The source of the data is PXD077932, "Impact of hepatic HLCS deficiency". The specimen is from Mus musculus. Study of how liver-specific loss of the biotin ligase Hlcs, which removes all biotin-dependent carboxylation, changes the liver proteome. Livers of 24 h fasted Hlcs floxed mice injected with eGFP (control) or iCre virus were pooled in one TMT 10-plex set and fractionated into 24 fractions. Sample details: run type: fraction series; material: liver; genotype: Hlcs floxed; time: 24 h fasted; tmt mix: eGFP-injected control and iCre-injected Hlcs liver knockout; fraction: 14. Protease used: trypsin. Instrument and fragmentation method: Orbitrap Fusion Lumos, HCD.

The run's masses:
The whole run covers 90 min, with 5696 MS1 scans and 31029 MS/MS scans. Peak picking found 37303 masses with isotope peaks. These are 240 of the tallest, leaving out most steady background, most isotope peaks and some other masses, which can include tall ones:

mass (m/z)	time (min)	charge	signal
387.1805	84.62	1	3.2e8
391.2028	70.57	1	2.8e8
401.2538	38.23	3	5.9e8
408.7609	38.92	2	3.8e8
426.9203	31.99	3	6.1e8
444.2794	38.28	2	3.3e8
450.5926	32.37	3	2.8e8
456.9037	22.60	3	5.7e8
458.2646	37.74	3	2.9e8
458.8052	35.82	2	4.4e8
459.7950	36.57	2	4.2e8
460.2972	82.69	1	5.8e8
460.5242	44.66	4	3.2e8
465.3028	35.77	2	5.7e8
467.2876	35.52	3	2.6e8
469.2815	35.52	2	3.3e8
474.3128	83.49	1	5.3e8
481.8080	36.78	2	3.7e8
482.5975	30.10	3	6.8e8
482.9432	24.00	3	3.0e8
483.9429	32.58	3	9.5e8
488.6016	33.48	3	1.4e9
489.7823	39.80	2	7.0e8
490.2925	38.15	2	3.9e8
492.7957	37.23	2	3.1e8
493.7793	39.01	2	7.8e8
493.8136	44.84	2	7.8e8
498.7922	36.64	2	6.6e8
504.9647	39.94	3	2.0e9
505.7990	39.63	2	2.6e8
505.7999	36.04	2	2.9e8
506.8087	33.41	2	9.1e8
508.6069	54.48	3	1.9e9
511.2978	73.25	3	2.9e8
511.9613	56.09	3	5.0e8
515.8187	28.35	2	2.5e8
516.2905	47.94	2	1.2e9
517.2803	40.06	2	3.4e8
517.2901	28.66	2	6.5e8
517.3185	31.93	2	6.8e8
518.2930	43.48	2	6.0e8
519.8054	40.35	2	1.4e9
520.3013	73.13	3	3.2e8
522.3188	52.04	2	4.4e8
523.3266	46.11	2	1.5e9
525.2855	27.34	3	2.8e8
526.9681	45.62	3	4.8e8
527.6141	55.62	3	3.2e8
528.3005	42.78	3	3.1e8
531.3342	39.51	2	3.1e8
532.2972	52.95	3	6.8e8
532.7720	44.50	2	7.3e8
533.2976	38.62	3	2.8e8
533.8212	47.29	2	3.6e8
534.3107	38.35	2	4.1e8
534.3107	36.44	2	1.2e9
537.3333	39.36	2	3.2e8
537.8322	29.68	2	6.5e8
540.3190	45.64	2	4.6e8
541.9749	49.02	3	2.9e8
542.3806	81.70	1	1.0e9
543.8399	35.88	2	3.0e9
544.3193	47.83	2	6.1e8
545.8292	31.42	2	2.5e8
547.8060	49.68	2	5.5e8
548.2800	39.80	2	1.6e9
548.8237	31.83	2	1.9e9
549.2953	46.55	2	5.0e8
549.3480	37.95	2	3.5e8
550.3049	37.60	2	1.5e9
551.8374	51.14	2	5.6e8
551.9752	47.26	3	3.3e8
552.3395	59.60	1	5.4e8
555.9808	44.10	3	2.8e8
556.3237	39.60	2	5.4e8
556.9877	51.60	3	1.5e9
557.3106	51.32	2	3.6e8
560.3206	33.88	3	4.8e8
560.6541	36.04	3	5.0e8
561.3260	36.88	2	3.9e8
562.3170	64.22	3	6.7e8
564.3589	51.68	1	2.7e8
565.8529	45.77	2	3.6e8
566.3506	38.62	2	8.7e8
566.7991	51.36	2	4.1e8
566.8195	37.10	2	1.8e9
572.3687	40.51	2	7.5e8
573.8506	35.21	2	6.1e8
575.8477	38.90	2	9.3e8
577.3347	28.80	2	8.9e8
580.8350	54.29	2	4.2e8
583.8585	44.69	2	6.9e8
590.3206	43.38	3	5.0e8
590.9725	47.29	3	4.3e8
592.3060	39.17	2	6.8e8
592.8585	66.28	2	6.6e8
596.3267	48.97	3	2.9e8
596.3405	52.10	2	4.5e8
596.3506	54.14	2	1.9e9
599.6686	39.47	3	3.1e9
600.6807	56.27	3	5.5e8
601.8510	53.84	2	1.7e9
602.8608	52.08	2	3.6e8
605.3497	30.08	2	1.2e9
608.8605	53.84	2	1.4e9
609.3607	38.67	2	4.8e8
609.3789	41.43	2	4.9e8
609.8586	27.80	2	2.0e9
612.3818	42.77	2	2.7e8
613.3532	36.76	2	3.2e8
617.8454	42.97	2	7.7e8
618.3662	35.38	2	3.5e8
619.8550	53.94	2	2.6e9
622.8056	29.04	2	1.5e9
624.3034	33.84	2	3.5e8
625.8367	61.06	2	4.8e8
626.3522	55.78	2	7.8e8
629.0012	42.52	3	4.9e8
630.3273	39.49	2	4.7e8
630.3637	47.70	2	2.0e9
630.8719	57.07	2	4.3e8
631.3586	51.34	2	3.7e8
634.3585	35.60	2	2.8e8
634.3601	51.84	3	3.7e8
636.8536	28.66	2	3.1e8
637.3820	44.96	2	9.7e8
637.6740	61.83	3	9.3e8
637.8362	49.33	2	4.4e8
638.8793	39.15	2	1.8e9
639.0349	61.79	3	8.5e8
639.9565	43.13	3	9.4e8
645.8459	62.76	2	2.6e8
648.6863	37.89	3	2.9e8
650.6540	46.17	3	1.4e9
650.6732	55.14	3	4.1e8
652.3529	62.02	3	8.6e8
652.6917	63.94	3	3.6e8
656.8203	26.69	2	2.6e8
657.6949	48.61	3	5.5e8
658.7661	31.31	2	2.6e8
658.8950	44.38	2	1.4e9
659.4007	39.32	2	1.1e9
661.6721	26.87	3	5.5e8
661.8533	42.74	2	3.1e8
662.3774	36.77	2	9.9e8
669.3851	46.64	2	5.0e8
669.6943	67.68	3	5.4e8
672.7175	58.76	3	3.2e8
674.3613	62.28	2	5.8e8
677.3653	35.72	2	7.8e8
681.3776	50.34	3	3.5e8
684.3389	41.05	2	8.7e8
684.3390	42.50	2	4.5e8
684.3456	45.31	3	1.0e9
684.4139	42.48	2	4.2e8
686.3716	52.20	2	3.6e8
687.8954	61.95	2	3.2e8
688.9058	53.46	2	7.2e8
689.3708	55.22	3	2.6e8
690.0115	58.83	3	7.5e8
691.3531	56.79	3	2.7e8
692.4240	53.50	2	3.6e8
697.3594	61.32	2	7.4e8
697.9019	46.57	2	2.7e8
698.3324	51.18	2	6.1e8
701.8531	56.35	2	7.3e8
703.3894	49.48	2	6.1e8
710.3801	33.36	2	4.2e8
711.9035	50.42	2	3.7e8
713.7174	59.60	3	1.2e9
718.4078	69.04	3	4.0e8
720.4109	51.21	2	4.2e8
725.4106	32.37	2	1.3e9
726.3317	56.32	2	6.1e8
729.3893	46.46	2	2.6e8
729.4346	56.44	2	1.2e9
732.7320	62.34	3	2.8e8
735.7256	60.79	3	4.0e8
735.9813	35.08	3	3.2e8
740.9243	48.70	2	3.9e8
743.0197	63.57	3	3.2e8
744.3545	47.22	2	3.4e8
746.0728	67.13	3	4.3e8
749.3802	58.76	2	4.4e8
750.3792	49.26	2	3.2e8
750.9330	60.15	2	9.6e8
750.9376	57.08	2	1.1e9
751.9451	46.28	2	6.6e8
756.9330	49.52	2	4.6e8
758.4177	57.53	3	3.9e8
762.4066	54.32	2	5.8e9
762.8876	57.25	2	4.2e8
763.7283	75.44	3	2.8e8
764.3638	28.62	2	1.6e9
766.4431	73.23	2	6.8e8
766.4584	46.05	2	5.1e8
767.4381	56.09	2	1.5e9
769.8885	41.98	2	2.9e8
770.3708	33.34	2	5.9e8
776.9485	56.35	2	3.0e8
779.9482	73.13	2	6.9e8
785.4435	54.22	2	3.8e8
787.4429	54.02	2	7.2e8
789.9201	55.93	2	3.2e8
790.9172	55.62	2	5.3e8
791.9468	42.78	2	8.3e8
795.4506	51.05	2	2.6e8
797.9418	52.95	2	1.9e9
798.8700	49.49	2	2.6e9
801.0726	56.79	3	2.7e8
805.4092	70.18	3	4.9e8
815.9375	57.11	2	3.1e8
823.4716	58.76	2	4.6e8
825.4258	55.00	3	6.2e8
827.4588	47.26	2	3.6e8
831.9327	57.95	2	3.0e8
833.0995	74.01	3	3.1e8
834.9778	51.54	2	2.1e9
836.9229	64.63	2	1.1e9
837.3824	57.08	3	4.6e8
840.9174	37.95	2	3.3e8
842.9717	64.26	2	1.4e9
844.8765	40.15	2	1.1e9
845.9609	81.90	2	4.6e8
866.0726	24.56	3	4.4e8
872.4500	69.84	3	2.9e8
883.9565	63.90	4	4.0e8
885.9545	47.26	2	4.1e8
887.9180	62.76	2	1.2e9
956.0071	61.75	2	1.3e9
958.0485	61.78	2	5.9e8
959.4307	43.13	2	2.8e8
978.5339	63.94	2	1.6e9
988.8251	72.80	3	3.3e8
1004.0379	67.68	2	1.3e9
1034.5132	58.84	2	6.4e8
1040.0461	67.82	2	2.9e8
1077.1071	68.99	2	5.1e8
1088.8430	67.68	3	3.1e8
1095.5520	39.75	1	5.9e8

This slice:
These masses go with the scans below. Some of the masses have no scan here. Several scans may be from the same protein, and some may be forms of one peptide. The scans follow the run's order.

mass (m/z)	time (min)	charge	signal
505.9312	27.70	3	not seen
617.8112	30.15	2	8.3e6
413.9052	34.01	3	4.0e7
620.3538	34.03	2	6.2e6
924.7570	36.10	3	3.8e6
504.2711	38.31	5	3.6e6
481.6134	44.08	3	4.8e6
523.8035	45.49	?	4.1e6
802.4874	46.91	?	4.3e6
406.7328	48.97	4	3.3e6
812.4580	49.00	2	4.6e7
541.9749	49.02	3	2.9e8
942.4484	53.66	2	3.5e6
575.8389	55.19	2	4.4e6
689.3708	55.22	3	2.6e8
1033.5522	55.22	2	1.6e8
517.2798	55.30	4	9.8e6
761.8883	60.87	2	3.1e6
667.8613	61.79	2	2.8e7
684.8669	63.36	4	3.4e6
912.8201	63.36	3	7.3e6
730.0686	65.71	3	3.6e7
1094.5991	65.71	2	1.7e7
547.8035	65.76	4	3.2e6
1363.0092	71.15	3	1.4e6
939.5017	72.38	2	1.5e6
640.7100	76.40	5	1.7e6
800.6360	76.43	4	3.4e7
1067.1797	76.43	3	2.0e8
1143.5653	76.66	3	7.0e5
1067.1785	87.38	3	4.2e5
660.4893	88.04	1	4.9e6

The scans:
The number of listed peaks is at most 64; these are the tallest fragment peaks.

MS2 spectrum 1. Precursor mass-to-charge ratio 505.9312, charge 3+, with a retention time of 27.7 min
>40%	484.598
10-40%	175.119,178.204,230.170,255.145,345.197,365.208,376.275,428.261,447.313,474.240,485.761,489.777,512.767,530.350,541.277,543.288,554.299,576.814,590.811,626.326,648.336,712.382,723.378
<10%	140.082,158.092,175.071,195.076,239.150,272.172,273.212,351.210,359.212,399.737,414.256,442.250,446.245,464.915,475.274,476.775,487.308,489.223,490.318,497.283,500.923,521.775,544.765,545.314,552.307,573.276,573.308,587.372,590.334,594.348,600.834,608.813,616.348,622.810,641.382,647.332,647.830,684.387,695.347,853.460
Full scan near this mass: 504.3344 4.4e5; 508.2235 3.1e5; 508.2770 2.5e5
Candidate: (+229.16)-DEVRPM(+15.99)DGVPR (confidence 99%)
Protein: Hormone-sensitive lipase (Lipe, P54310)
Peak annotations: {"175.12": "y1", "272.17": "y2", "428.26": "y4", "543.29": "y5", "521.78": "y9++", "345.20": "b1", "474.24": "b2", "573.31": "b3", "365.21": "b4++", "544.77": "b7++", "573.28": "b8++", "622.81": "b9++", "158.09": "y1-NH3", "255.15": "y2-NH3", "626.33": "y6-CH4SO", "723.38": "y7-CH4SO", "489.78": "y9-CH4SO++", "512.77": "y9-H2O++", "712.38": "b4-NH3", "446.25": "a2", "545.31": "a3", "484.60": "p-CH4SO+++", "230.17": "intact tag"}

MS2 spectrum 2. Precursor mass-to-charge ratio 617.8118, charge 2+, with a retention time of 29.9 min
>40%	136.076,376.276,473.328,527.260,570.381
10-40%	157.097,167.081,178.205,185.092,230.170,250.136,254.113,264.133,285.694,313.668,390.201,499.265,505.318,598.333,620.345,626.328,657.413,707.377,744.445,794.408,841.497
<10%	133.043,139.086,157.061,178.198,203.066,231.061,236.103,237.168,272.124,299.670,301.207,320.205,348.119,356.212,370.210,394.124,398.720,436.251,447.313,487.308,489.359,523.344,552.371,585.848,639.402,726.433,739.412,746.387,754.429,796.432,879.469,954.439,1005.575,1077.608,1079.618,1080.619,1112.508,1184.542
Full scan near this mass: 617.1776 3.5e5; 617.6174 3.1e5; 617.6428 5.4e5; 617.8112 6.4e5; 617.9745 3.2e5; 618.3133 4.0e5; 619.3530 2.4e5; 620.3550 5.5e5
Candidate: DDYPSSPPK(+229.16) (confidence 99%)
Protein: SUMO-conjugating enzyme UBC9 (Ube2i, P63280)
Peak annotations: {"376.28": "y1", "473.33": "y2", "570.38": "y3", "657.41": "y4", "744.45": "y5", "841.50": "y6", "231.06": "b2", "394.12": "b3", "552.37": "y3-H2O", "639.40": "y4-H2O", "320.21": "y4-H2O++", "726.43": "y5-H2O", "203.07": "a2", "157.10": "internal PS-CO", "167.08": "internal PS-H2O", "185.09": "internal PS", "254.11": "internal PSS-H2O", "272.12": "internal PSS", "136.08": "Y immonium", "230.17": "intact tag"}

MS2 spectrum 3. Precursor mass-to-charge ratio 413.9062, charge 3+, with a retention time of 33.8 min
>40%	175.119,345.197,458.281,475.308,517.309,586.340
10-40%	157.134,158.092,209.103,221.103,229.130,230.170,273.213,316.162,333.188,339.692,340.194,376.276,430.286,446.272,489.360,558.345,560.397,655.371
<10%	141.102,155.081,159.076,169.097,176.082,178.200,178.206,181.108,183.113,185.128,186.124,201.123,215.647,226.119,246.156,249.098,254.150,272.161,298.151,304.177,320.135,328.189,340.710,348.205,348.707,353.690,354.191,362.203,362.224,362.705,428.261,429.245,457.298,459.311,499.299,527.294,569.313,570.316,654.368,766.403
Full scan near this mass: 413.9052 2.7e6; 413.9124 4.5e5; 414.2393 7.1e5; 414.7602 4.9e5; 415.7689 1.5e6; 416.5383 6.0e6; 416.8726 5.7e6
Candidate: (+229.16)-DIQHAISAR (confidence 99%)
Protein: Estradiol 17-beta-dehydrogenase 2 (Hsd17b2, P51658)
Peak annotations: {"175.12": "y1", "246.16": "y2", "333.19": "y3", "446.27": "y4", "517.31": "y5", "654.37": "y6", "345.20": "b1", "458.28": "b2", "586.34": "b3", "362.20": "b4++", "158.09": "y1-NH3", "229.13": "y2-NH3", "316.16": "y3-NH3", "428.26": "y4-H2O", "429.25": "y4-NH3", "499.30": "y5-H2O", "569.31": "b3-NH3", "353.69": "b4-NH3++", "430.29": "a2", "558.35": "a3", "157.13": "internal AI-CO", "159.08": "internal SA", "181.11": "internal HA-CO", "183.11": "internal IS-H2O", "185.13": "internal AI", "201.12": "internal IS", "209.10": "internal HA", "254.15": "internal AIS-H2O", "272.16": "internal AIS", "230.17": "intact tag"}

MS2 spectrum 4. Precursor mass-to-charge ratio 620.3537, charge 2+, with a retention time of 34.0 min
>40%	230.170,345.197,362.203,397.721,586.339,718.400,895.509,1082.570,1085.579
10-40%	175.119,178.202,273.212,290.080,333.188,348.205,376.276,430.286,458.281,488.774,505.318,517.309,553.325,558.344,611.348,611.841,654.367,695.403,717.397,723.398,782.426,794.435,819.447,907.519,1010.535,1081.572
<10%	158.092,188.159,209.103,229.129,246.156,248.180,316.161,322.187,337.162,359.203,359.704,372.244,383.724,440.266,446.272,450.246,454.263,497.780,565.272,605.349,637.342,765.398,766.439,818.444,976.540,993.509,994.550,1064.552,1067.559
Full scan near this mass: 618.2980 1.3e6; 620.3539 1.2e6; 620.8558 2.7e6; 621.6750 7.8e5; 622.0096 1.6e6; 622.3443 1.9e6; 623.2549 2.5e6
The same neutral mass as scan 3, in a different charge state and at about the same time. Shared peaks include that scan's b3, b4++, y1, y2, y3, y4, y5 and y6.
Candidate: (+229.16)-DIQHAISAR (confidence 99%)
Protein: Estradiol 17-beta-dehydrogenase 2 (Hsd17b2, P51658)
Peak annotations: {"175.12": "y1", "246.16": "y2", "333.19": "y3", "446.27": "y4", "517.31": "y5", "654.37": "y6", "782.43": "y7", "895.51": "y8", "345.20": "b1", "458.28": "b2", "586.34": "b3", "723.40": "b4", "362.20": "b4++", "794.44": "b5", "397.72": "b5++", "907.52": "b6", "454.26": "b6++", "994.55": "b7", "497.78": "b7++", "158.09": "y1-NH3", "229.13": "y2-NH3", "316.16": "y3-NH3", "637.34": "y6-NH3", "765.40": "y7-NH3", "440.27": "b2-H2O", "976.54": "b7-H2O", "488.77": "b7-H2O++", "430.29": "a2", "558.34": "a3", "695.40": "a4", "766.44": "a5", "611.35": "p-H2O++", "611.84": "p-NH3++", "209.10": "internal HA", "322.19": "internal HAI", "337.16": "internal QHA", "450.25": "internal IQHA", "230.17": "intact tag"}

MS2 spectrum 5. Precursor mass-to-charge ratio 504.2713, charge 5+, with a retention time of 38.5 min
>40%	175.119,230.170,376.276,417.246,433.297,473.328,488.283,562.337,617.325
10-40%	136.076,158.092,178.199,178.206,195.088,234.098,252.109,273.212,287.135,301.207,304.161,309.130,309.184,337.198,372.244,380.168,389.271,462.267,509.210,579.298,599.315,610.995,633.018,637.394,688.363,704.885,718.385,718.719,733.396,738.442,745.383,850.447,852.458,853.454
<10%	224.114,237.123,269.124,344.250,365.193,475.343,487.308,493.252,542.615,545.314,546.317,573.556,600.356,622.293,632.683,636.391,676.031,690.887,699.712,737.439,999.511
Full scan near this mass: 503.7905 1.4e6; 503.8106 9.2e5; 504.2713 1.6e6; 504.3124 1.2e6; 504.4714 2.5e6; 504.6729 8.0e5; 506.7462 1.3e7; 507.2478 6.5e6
Candidate: no peptide assigned

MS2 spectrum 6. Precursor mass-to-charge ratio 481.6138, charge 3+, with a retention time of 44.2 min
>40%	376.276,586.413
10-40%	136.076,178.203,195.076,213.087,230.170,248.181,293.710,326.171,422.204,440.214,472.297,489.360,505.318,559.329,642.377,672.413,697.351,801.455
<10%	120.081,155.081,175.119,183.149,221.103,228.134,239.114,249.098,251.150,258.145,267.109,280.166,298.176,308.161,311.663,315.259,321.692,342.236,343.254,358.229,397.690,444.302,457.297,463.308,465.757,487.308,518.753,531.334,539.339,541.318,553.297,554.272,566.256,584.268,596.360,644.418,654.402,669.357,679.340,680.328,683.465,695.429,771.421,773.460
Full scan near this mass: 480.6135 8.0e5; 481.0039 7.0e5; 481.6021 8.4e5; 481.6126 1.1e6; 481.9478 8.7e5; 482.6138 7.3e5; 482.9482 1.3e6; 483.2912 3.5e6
Candidate: (+229.16)-IESLEHEK(+229.16) (confidence 99%)
Protein: Protein phosphatase 1 regulatory subunit 12A (Ppp1r12a, Q9DBR7)
Peak annotations: {"376.28": "y1", "505.32": "y2", "642.38": "y3", "321.69": "y3++", "771.42": "y4", "343.25": "b1", "472.30": "b2", "559.33": "b3", "672.41": "b4", "801.46": "b5", "487.31": "y2-H2O", "541.32": "b3-H2O", "654.40": "b4-H2O", "315.26": "a1", "444.30": "a2", "531.33": "a3", "644.42": "a4", "773.46": "a5", "230.17": "intact tag"}

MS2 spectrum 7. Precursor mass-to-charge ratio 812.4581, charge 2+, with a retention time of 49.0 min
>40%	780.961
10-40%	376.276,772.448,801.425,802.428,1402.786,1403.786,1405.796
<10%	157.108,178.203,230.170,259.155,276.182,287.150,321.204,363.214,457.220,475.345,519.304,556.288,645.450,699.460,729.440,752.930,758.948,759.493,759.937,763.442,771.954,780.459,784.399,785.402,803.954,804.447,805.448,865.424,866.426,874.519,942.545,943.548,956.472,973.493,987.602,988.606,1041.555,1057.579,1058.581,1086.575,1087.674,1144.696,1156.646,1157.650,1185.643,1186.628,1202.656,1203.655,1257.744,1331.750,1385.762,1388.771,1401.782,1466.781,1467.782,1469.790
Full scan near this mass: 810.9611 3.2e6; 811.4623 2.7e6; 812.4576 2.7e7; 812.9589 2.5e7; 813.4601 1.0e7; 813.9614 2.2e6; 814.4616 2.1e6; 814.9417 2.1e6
Candidate: RFSM(+15.99)VIDNGIVK(+229.16) (confidence 90%)
Protein: Peroxiredoxin-5, mitochondrial (Prdx5, P99029)
Peak annotations: {"376.28": "y1", "475.35": "y2", "645.45": "y4", "759.49": "y5", "874.52": "y6", "987.60": "y7", "865.42": "b7", "287.15": "b2-NH3", "801.43": "b7-CH4SO", "276.18": "a2", "363.21": "a3", "780.46": "p-CH4SO++", "230.17": "intact tag"}

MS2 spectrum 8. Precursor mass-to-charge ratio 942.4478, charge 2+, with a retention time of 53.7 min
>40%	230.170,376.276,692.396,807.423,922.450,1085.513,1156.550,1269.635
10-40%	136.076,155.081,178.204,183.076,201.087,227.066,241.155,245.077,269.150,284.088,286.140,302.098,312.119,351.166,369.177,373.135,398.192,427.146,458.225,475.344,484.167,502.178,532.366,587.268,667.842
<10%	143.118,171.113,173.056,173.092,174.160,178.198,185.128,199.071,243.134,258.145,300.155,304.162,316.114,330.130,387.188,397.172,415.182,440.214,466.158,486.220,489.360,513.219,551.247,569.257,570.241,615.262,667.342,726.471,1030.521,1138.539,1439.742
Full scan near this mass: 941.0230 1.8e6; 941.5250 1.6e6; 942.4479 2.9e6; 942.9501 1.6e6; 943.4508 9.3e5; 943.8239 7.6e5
Candidate: EAEDGIIAYDDC(+57.02)GVK(+229.16) (confidence 99%)
Protein: Cold shock domain-containing protein E1 (Csde1, Q91W50)
Peak annotations: {"376.28": "y1", "475.34": "y2", "532.37": "y3", "692.40": "y4", "807.42": "y5", "922.45": "y6", "1085.51": "y7", "1156.55": "y8", "1269.64": "y9", "1439.74": "y11", "201.09": "b2", "330.13": "b3", "502.18": "b5", "615.26": "b6", "1138.54": "y8-H2O", "183.08": "b2-H2O", "312.12": "b3-H2O", "427.15": "b4-H2O", "484.17": "b5-H2O", "173.09": "a2", "587.27": "a6", "143.12": "internal GI-CO", "171.11": "internal GI", "173.06": "internal DG", "185.13": "internal IA", "227.07": "internal ED-H2O", "245.08": "internal ED", "284.09": "internal EDG-H2O", "286.14": "internal DGI", "302.10": "internal EDG", "316.11": "internal AED", "373.14": "internal AEDG", "415.18": "internal EDGI", "136.08": "Y immonium", "230.17": "intact tag"}

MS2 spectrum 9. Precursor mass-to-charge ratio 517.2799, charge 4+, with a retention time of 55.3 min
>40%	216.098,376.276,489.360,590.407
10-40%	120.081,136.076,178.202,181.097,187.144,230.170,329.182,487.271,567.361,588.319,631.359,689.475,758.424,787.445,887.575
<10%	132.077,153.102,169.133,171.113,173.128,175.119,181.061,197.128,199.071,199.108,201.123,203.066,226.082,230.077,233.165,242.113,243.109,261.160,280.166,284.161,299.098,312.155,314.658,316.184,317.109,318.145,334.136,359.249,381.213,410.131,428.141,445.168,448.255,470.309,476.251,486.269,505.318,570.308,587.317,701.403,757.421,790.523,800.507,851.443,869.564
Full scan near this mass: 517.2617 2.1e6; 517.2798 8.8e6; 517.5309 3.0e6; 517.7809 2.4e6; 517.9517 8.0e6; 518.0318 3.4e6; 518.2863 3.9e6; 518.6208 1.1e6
Candidate: SQIFSTASDNQPTVTIK(+229.16) (confidence 99%)
Protein: Endoplasmic reticulum chaperone BiP (Hspa5, P20029)
Peak annotations: {"376.28": "y1", "489.36": "y2", "590.41": "y3", "689.48": "y4", "790.52": "y5", "887.58": "y6", "216.10": "b2", "329.18": "b3", "476.25": "b4", "359.25": "y1-NH3", "869.56": "y6-H2O", "199.07": "b2-NH3", "312.16": "b3-NH3", "448.26": "a4", "171.11": "internal PT-CO", "173.13": "internal TV-CO", "181.10": "internal PT-H2O", "199.11": "internal PT", "201.12": "internal TV", "203.07": "internal SD", "230.08": "internal DN", "233.17": "internal IF-CO", "243.11": "internal NQ", "261.16": "internal IF", "299.10": "internal SDN-H2O", "317.11": "internal SDN", "445.17": "internal SDNQ", "120.08": "F immonium", "230.17": "intact tag"}

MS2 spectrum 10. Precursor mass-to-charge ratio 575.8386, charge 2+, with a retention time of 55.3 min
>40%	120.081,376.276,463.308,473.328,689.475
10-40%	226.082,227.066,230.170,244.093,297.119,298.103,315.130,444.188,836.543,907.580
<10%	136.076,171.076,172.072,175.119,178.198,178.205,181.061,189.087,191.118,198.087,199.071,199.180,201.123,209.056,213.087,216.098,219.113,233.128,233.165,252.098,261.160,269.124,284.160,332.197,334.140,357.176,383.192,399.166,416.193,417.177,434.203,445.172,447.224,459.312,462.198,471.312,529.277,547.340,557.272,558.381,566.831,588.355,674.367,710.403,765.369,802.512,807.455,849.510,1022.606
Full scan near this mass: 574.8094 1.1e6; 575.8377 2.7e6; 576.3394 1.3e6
Candidate: QDAFLLSK(+229.16) (confidence 99%)
Protein: Thimet oligopeptidase (Thop1, Q8C1A5)
Peak annotations: {"376.28": "y1", "463.31": "y2", "689.48": "y4", "836.54": "y5", "907.58": "y6", "1022.61": "y7", "244.09": "b2", "315.13": "b3", "462.20": "b4", "558.38": "y3-H2O", "226.08": "b2-H2O", "227.07": "b2-NH3", "297.12": "b3-H2O", "298.10": "b3-NH3", "444.19": "b4-H2O", "445.17": "b4-NH3", "557.27": "b5-H2O", "216.10": "a2", "434.20": "a4", "566.83": "p-H2O++", "191.12": "internal AF-CO", "201.12": "internal LS", "219.11": "internal AF", "233.17": "internal FL-CO", "261.16": "internal FL", "332.20": "internal AFL", "334.14": "internal DAF", "447.22": "internal DAFL", "120.08": "F immonium", "230.17": "intact tag"}

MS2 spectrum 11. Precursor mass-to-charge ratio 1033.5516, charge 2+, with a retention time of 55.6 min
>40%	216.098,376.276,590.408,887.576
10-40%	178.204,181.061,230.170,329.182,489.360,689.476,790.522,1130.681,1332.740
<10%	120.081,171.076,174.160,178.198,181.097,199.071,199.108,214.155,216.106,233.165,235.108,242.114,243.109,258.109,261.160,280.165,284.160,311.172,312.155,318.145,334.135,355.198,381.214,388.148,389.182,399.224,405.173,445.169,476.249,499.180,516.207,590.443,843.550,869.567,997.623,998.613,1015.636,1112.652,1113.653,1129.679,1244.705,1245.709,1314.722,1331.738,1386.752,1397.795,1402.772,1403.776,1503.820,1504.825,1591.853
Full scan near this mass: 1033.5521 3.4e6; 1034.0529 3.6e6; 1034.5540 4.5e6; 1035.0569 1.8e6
Same neutral mass as scan 9, in a different charge state and at about the same time. The peaks in common include scan 9's b3, b4, y1, y2, y3, y4, y5 and y6.
Candidate: SQIFSTASDNQPTVTIK(+229.16) (confidence 99%)
Protein: Endoplasmic reticulum chaperone BiP (Hspa5, P20029)
Peak annotations: {"376.28": "y1", "489.36": "y2", "590.41": "y3", "689.48": "y4", "790.52": "y5", "887.58": "y6", "1015.64": "y7", "1129.68": "y8", "1244.71": "y9", "1331.74": "y10", "1402.77": "y11", "1503.82": "y12", "216.10": "b2", "329.18": "b3", "476.25": "b4", "869.57": "y6-H2O", "997.62": "y7-H2O", "998.61": "y7-NH3", "1112.65": "y8-NH3", "1314.72": "y10-NH3", "199.07": "b2-NH3", "311.17": "b3-H2O", "312.16": "b3-NH3", "181.10": "internal PT-H2O", "199.11": "internal PT", "233.17": "internal IF-CO", "235.11": "internal FS", "243.11": "internal NQ", "261.16": "internal IF", "388.15": "internal ASDN", "399.22": "internal PTVT", "445.17": "internal SDNQ", "120.08": "F immonium", "230.17": "intact tag", "1113.65": "y8-NH3 isotope", "1403.78": "y11 isotope", "1504.83": "y12 isotope"}

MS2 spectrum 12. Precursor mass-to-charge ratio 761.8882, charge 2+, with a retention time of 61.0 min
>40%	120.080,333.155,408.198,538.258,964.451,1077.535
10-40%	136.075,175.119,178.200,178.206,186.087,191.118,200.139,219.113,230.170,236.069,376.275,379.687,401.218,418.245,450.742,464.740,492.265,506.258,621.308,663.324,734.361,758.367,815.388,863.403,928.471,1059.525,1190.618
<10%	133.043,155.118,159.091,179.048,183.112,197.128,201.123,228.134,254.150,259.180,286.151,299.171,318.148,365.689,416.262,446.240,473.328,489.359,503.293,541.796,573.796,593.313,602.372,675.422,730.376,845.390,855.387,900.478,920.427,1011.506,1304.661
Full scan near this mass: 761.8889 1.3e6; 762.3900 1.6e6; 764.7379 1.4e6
Candidate: FANILTEAC(+57.02)SLQR (confidence 99%)
Protein: Acyl-coenzyme A synthetase ACSM3, mitochondrial (Acsm3, Q3UNX5)
Peak annotations: {"175.12": "y1", "416.26": "y3", "503.29": "y4", "663.32": "y5", "734.36": "y6", "863.40": "y7", "964.45": "y8", "1077.54": "y9", "1190.62": "y10", "1304.66": "y11", "219.11": "b2", "333.16": "b3", "446.24": "b4", "286.15": "y2-NH3", "845.39": "y7-H2O", "1059.53": "y9-H2O", "191.12": "a2", "418.25": "a4", "183.11": "internal SL-H2O", "186.09": "internal AN", "200.14": "internal NI-CO", "201.12": "internal SL", "228.13": "internal NI", "299.17": "internal ANI", "120.08": "F immonium", "133.04": "C(cam) immonium"}

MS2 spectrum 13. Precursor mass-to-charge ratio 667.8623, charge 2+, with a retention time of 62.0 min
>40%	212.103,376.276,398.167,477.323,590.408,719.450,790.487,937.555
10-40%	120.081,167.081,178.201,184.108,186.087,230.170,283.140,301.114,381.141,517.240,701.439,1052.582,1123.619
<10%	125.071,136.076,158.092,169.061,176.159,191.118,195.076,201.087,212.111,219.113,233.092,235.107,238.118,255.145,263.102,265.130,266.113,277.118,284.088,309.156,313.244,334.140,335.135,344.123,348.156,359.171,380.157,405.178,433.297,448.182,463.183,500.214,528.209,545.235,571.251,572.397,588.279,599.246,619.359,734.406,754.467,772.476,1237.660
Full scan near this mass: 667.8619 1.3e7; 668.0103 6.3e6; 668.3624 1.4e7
Candidate: unknown

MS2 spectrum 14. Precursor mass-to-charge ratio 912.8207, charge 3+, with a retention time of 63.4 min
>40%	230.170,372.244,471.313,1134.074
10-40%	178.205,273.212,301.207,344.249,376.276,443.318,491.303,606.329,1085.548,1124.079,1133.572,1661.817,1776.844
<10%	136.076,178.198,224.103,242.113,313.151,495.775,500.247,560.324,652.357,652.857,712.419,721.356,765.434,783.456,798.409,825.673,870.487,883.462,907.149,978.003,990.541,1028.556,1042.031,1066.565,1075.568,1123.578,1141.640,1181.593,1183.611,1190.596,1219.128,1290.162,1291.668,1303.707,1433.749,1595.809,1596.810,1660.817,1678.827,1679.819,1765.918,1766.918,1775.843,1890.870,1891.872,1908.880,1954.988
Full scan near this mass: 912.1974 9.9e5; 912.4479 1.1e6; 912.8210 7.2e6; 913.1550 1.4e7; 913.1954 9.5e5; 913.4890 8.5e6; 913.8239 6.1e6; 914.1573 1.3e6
Candidate: (+229.16)-AAVPSGASTGIYEALELRDN(+0.98)DK(+229.16) (confidence 99%)
Protein: Alpha-enolase (Eno1, P17182)
Peak annotations: {"376.28": "y1", "491.30": "y2", "606.33": "y3", "721.36": "y4", "990.54": "y6", "495.78": "y6++", "1303.71": "y9", "652.36": "y9++", "1595.81": "y11", "798.41": "y11++", "1765.92": "y13", "883.46": "y13++", "1133.57": "y19++", "301.21": "b1", "372.24": "b2", "471.31": "b3", "712.42": "b6", "783.46": "b7", "870.49": "b8", "1028.56": "b10", "1141.64": "b11", "1433.75": "b13", "1123.58": "b20++", "273.21": "a1", "344.25": "a2", "443.32": "a3", "907.15": "p-NH3+++", "224.10": "internal PSG-H2O", "242.11": "internal PSG", "313.15": "internal PSGA", "500.25": "internal LRDN(+0.98)", "136.08": "Y immonium", "230.17": "intact tag", "652.86": "y9++ isotope", "1124.08": "b20++ isotope", "1596.81": "y11 isotope", "1766.92": "y13 isotope"}

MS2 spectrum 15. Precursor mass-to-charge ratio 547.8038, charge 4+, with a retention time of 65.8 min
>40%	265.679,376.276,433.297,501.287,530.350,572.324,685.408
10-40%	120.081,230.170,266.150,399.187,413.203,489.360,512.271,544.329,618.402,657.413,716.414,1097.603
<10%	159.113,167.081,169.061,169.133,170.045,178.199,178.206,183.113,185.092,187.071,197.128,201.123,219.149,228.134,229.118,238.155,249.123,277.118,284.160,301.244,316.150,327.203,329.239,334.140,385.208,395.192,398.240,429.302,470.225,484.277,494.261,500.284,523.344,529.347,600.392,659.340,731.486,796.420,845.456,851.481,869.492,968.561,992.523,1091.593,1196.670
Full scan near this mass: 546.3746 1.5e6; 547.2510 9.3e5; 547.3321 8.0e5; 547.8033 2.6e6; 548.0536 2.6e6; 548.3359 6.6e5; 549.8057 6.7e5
Candidate: (+229.16)-VGDAIPSVEVFEGEPGK(+229.16) (confidence 99%)
Protein: Peroxiredoxin-5, mitochondrial (Prdx5, P99029)
Peak annotations: {"376.28": "y1", "433.30": "y2", "530.35": "y3", "265.68": "y3++", "716.41": "y5", "845.46": "y6", "992.52": "y7", "1091.59": "y8", "329.24": "b1", "501.29": "b3", "572.32": "b4", "685.41": "b5", "869.49": "b7", "968.56": "b8", "1097.60": "b9", "1196.67": "b10", "851.48": "b7-H2O", "301.24": "a1", "544.33": "a4", "657.41": "a5", "167.08": "internal PS-H2O", "185.09": "internal PS", "187.07": "internal DA", "201.12": "internal VE-CO", "229.12": "internal VE", "249.12": "internal FE-CO", "266.15": "internal PSV-H2O", "277.12": "internal FE", "284.16": "internal PSV", "316.15": "internal SVE", "334.14": "internal FEG", "413.20": "internal PSVE", "512.27": "internal PSVEV", "659.34": "internal PSVEVF", "120.08": "F immonium", "230.17": "intact tag"}

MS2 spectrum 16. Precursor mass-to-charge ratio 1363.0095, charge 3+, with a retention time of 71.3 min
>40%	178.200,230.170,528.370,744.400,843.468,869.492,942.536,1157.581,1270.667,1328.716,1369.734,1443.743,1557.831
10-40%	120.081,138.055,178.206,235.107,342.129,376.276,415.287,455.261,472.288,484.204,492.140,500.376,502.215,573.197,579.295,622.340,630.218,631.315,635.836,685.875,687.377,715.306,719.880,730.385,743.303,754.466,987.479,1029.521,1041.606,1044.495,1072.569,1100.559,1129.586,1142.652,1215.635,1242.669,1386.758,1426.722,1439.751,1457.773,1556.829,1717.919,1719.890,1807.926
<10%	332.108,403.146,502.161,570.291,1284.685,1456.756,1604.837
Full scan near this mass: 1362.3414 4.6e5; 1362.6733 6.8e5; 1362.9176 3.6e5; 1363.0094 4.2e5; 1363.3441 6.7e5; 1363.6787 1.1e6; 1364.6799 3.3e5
Candidate: (+229.16)-NFNLAAVSPPSTESQIHSC(+57.02)TM(+15.99)LEGLLFPAEYYVR (confidence 45%); (+229.16)-PVALPSSC(+57.02)VTTGAMC(+57.02)HVSGWGTTNK(+229.16)PWDPFPDR (confidence 20%)
More than one sequence is compatible with the scan.
Protein: Partner and localizer of BRCA2 (Palb2, Q3U0P1), if the peptide is right
Peak annotations for the first candidate: {"1044.50": "y8", "1157.58": "y9", "579.30": "y9++", "1270.67": "y10", "635.84": "y10++", "570.29": "y9-H2O++", "120.08": "F immonium"}

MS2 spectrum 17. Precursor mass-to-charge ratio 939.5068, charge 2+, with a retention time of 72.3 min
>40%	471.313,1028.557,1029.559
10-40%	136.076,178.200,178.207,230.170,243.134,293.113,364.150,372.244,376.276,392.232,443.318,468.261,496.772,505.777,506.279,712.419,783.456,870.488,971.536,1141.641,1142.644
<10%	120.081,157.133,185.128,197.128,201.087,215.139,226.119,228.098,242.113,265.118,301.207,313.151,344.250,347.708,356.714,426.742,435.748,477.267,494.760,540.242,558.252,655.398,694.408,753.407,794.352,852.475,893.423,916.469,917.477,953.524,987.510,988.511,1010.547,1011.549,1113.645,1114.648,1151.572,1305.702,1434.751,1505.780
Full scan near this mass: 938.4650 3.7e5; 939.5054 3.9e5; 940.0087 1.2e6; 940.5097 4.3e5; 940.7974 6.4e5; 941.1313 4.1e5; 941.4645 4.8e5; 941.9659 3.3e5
Compared with scan 14, the neutral mass is about 858.44 Da lighter. Recurring here: that scan's b1, b2, b3, b6, b7, b8, b10 and b11.
Candidate: (+229.16)-AAVPSGASTGIYEALEL (confidence 99%)
Protein: Alpha-enolase (Eno1, P17182) (or a close relative)
Peak annotations: {"301.21": "b1", "372.24": "b2", "471.31": "b3", "655.40": "b5", "712.42": "b6", "783.46": "b7", "870.49": "b8", "971.54": "b9", "1028.56": "b10", "1141.64": "b11", "243.13": "y2-H2O", "694.41": "b6-H2O", "852.48": "b8-H2O", "953.52": "b9-H2O", "1010.55": "b10-H2O", "344.25": "a2", "443.32": "a3", "1113.65": "a11", "157.13": "internal AL-CO", "185.13": "internal AL", "197.13": "internal VP", "201.09": "internal EA", "242.11": "internal PSG", "265.12": "internal YE-CO", "293.11": "internal YE", "313.15": "internal PSGA", "364.15": "internal YEA", "136.08": "Y immonium", "230.17": "intact tag", "1011.55": "b10-H2O isotope", "1029.56": "b10 isotope", "1142.64": "b11 isotope"}

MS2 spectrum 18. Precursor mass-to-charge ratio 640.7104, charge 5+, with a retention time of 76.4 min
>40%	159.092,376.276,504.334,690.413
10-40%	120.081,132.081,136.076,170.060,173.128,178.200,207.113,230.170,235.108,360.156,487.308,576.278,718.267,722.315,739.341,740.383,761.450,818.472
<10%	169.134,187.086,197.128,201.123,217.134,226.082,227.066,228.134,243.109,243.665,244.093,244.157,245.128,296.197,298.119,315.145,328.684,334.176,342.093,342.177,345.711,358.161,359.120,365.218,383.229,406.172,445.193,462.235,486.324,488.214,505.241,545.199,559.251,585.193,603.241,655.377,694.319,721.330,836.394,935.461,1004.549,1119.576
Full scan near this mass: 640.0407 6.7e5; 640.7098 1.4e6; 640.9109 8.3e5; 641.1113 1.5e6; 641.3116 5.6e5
Candidate: SFVQNYPVVSIEDPFDQDDWGAWQK(+229.16) (confidence 99%)
Protein: Alpha-enolase (Eno1, P17182)
Peak annotations: {"376.28": "y1", "504.33": "y2", "690.41": "y3", "345.71": "y3++", "761.45": "y4", "818.47": "y5", "1004.55": "y6", "1119.58": "y7", "235.11": "b2", "334.18": "b3", "462.24": "b4", "576.28": "b5", "739.34": "b6", "836.39": "b7", "935.46": "b8", "486.32": "y2-H2O", "487.31": "y2-NH3", "244.16": "y2-NH3++", "559.25": "b5-NH3", "721.33": "b6-H2O", "722.32": "b6-NH3", "207.11": "a2", "169.13": "internal PV-CO", "173.13": "internal SI-CO", "197.13": "internal PV", "201.12": "internal SI", "217.13": "internal PF-CO", "228.13": "internal VQ", "243.11": "internal QN", "244.09": "internal DQ", "245.13": "internal PF", "296.20": "internal PVV", "315.15": "internal WQ", "342.18": "internal VQN", "358.16": "internal IED", "359.12": "internal DQD", "360.16": "internal DPF", "383.23": "internal PVVS", "406.17": "internal QNY", "445.19": "internal SIED", "488.21": "internal PFDQ", "505.24": "internal VQNY", "545.20": "internal QDDW", "603.24": "internal PFDQD", "718.27": "internal PFDQDD", "120.08": "F immonium", "136.08": "Y immonium", "159.09": "W immonium", "230.17": "intact tag"}

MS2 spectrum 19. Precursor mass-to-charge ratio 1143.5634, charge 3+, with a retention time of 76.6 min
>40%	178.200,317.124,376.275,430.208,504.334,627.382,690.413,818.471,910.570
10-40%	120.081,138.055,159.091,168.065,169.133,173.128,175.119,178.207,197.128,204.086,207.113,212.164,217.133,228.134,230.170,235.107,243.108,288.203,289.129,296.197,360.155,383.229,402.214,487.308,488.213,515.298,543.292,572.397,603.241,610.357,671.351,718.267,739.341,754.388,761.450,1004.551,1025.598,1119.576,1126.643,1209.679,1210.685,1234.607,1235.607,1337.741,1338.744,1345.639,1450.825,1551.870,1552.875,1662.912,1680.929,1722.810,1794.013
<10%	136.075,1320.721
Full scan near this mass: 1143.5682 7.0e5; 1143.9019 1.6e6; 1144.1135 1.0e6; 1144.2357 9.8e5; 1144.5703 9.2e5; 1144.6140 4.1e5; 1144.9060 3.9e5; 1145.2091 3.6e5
Against scan 18, this peptide measures about 229.15 Da heavier. Shared peaks include scan 18's y1, y2, y3, y4, y5, y6 and y7.
Candidate: (+229.16)-SFVQNYPVVSIEDPFDQDDWGAWQK(+229.16) (confidence 90%)
Protein: Alpha-enolase (Eno1, P17182)
Peak annotations: {"376.28": "y1", "504.33": "y2", "690.41": "y3", "761.45": "y4", "818.47": "y5", "1004.55": "y6", "1119.58": "y7", "1234.61": "y8", "487.31": "y2-NH3", "1345.64": "y9-NH3", "296.20": "internal PVV", "360.16": "internal DPF", "383.23": "internal PVVS", "488.21": "internal PFDQ", "603.24": "internal PFDQD", "718.27": "internal PFDQDD", "120.08": "F immonium", "136.08": "Y immonium", "159.09": "W immonium", "230.17": "intact tag", "1235.61": "y8 isotope"}

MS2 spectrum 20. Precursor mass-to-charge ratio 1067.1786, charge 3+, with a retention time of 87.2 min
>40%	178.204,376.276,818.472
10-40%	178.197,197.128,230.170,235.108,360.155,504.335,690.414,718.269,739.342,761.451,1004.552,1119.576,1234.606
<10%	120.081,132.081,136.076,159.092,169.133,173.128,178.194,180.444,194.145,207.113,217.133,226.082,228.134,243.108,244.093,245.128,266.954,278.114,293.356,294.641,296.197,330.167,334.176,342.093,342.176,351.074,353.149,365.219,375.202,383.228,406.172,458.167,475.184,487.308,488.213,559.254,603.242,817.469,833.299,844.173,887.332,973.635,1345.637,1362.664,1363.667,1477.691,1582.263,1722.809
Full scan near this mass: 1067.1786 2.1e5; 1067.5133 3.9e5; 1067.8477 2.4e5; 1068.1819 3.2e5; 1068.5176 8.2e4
The same neutral mass as scan 18, in a different charge state, but 11 min later. Shared peaks include that scan's b6, y1, y2, y3, y4, y5, y6 and y7.
Candidate: SFVQNYPVVSIEDPFDQDDWGAWQK(+229.16) (confidence 99%)
Protein: Alpha-enolase (Eno1, P17182)
Peak annotations: {"376.28": "y1", "504.34": "y2", "690.41": "y3", "761.45": "y4", "818.47": "y5", "1004.55": "y6", "1119.58": "y7", "1234.61": "y8", "1362.66": "y9", "1477.69": "y10", "235.11": "b2", "334.18": "b3", "739.34": "b6", "487.31": "y2-NH3", "1345.64": "y9-NH3", "559.25": "b5-NH3", "207.11": "a2", "169.13": "internal PV-CO", "197.13": "internal PV", "217.13": "internal PF-CO", "228.13": "internal VQ", "243.11": "internal QN", "244.09": "internal DQ", "245.13": "internal PF", "278.11": "internal NY", "296.20": "internal PVV", "330.17": "internal SIE", "342.18": "internal VQN", "360.16": "internal DPF", "375.20": "internal FVQ", "383.23": "internal PVVS", "406.17": "internal QNY", "475.18": "internal DPFD", "488.21": "internal PFDQ", "603.24": "internal PFDQD", "718.27": "internal PFDQDD", "120.08": "F immonium", "136.08": "Y immonium", "159.09": "W immonium", "230.17": "intact tag", "1363.67": "y9 isotope"}

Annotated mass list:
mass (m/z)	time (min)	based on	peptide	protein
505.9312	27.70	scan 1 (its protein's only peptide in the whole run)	(+229.16)-DEVRPM(+15.99)DGVPR	Lipe (rests on one peptide)
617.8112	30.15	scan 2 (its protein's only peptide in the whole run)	DDYPSSPPK(+229.16)	Ube2i (rests on one peptide)
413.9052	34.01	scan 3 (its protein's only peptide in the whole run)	(+229.16)-DIQHAISAR	Hsd17b2 (rests on one peptide)
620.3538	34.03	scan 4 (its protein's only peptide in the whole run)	(+229.16)-DIQHAISAR	Hsd17b2 (rests on one peptide)
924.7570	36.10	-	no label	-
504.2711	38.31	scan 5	no label	-
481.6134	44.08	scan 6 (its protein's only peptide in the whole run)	(+229.16)-IESLEHEK(+229.16)	Ppp1r12a (rests on one peptide)
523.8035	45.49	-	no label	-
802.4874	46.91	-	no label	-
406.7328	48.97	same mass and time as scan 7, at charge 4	RFSM(+15.99)VIDNGIVK(+229.16)	Prdx5
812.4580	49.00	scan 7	RFSM(+15.99)VIDNGIVK(+229.16)	Prdx5
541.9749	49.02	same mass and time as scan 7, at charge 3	RFSM(+15.99)VIDNGIVK(+229.16)	Prdx5
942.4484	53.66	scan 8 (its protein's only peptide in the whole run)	EAEDGIIAYDDC(+57.02)GVK(+229.16)	Csde1 (rests on one peptide)
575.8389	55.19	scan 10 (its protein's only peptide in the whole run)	QDAFLLSK(+229.16)	Thop1 (rests on one peptide)
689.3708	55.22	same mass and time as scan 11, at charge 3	SQIFSTASDNQPTVTIK(+229.16)	Hspa5
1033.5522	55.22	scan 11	SQIFSTASDNQPTVTIK(+229.16)	Hspa5
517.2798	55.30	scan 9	SQIFSTASDNQPTVTIK(+229.16)	Hspa5
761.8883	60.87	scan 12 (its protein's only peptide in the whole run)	FANILTEAC(+57.02)SLQR	Acsm3 (rests on one peptide)
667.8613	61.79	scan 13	no label	-
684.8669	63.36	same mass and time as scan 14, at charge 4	(+229.16)-AAVPSGASTGIYEALELRDN(+0.98)DK(+229.16)	Eno1
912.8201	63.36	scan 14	(+229.16)-AAVPSGASTGIYEALELRDN(+0.98)DK(+229.16)	Eno1
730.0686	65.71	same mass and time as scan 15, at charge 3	(+229.16)-VGDAIPSVEVFEGEPGK(+229.16)	Prdx5
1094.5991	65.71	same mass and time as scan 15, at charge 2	(+229.16)-VGDAIPSVEVFEGEPGK(+229.16)	Prdx5
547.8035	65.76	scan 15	(+229.16)-VGDAIPSVEVFEGEPGK(+229.16)	Prdx5
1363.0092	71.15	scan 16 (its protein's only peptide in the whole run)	(+229.16)-NFNLAAVSPPSTESQIHSC(+57.02)TM(+15.99)LEGLLFPAEYYVR (only a guess)	Palb2, if the peptide is right (rests on one peptide)
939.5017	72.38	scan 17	(+229.16)-AAVPSGASTGIYEALEL	Eno1 (or a close relative)
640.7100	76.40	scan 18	SFVQNYPVVSIEDPFDQDDWGAWQK(+229.16)	Eno1
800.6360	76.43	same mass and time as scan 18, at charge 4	SFVQNYPVVSIEDPFDQDDWGAWQK(+229.16)	Eno1
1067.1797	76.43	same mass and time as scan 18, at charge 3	SFVQNYPVVSIEDPFDQDDWGAWQK(+229.16)	Eno1
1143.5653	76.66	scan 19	(+229.16)-SFVQNYPVVSIEDPFDQDDWGAWQK(+229.16)	Eno1
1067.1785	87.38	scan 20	SFVQNYPVVSIEDPFDQDDWGAWQK(+229.16)	Eno1
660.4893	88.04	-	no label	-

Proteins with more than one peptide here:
- Scans 7 and 15: 2 peptides of Peroxiredoxin-5, mitochondrial (Prdx5, P99029). These scans cover residues 54-70 and 176-187 of its 210 residues.
- Scans 14, 17, 18, 19 and 20: 3 peptides of Alpha-enolase (Eno1, P17182). These scans cover residues 33-54 and 282-306 of its 434 residues. 1 of the peptides could also come from a close relative.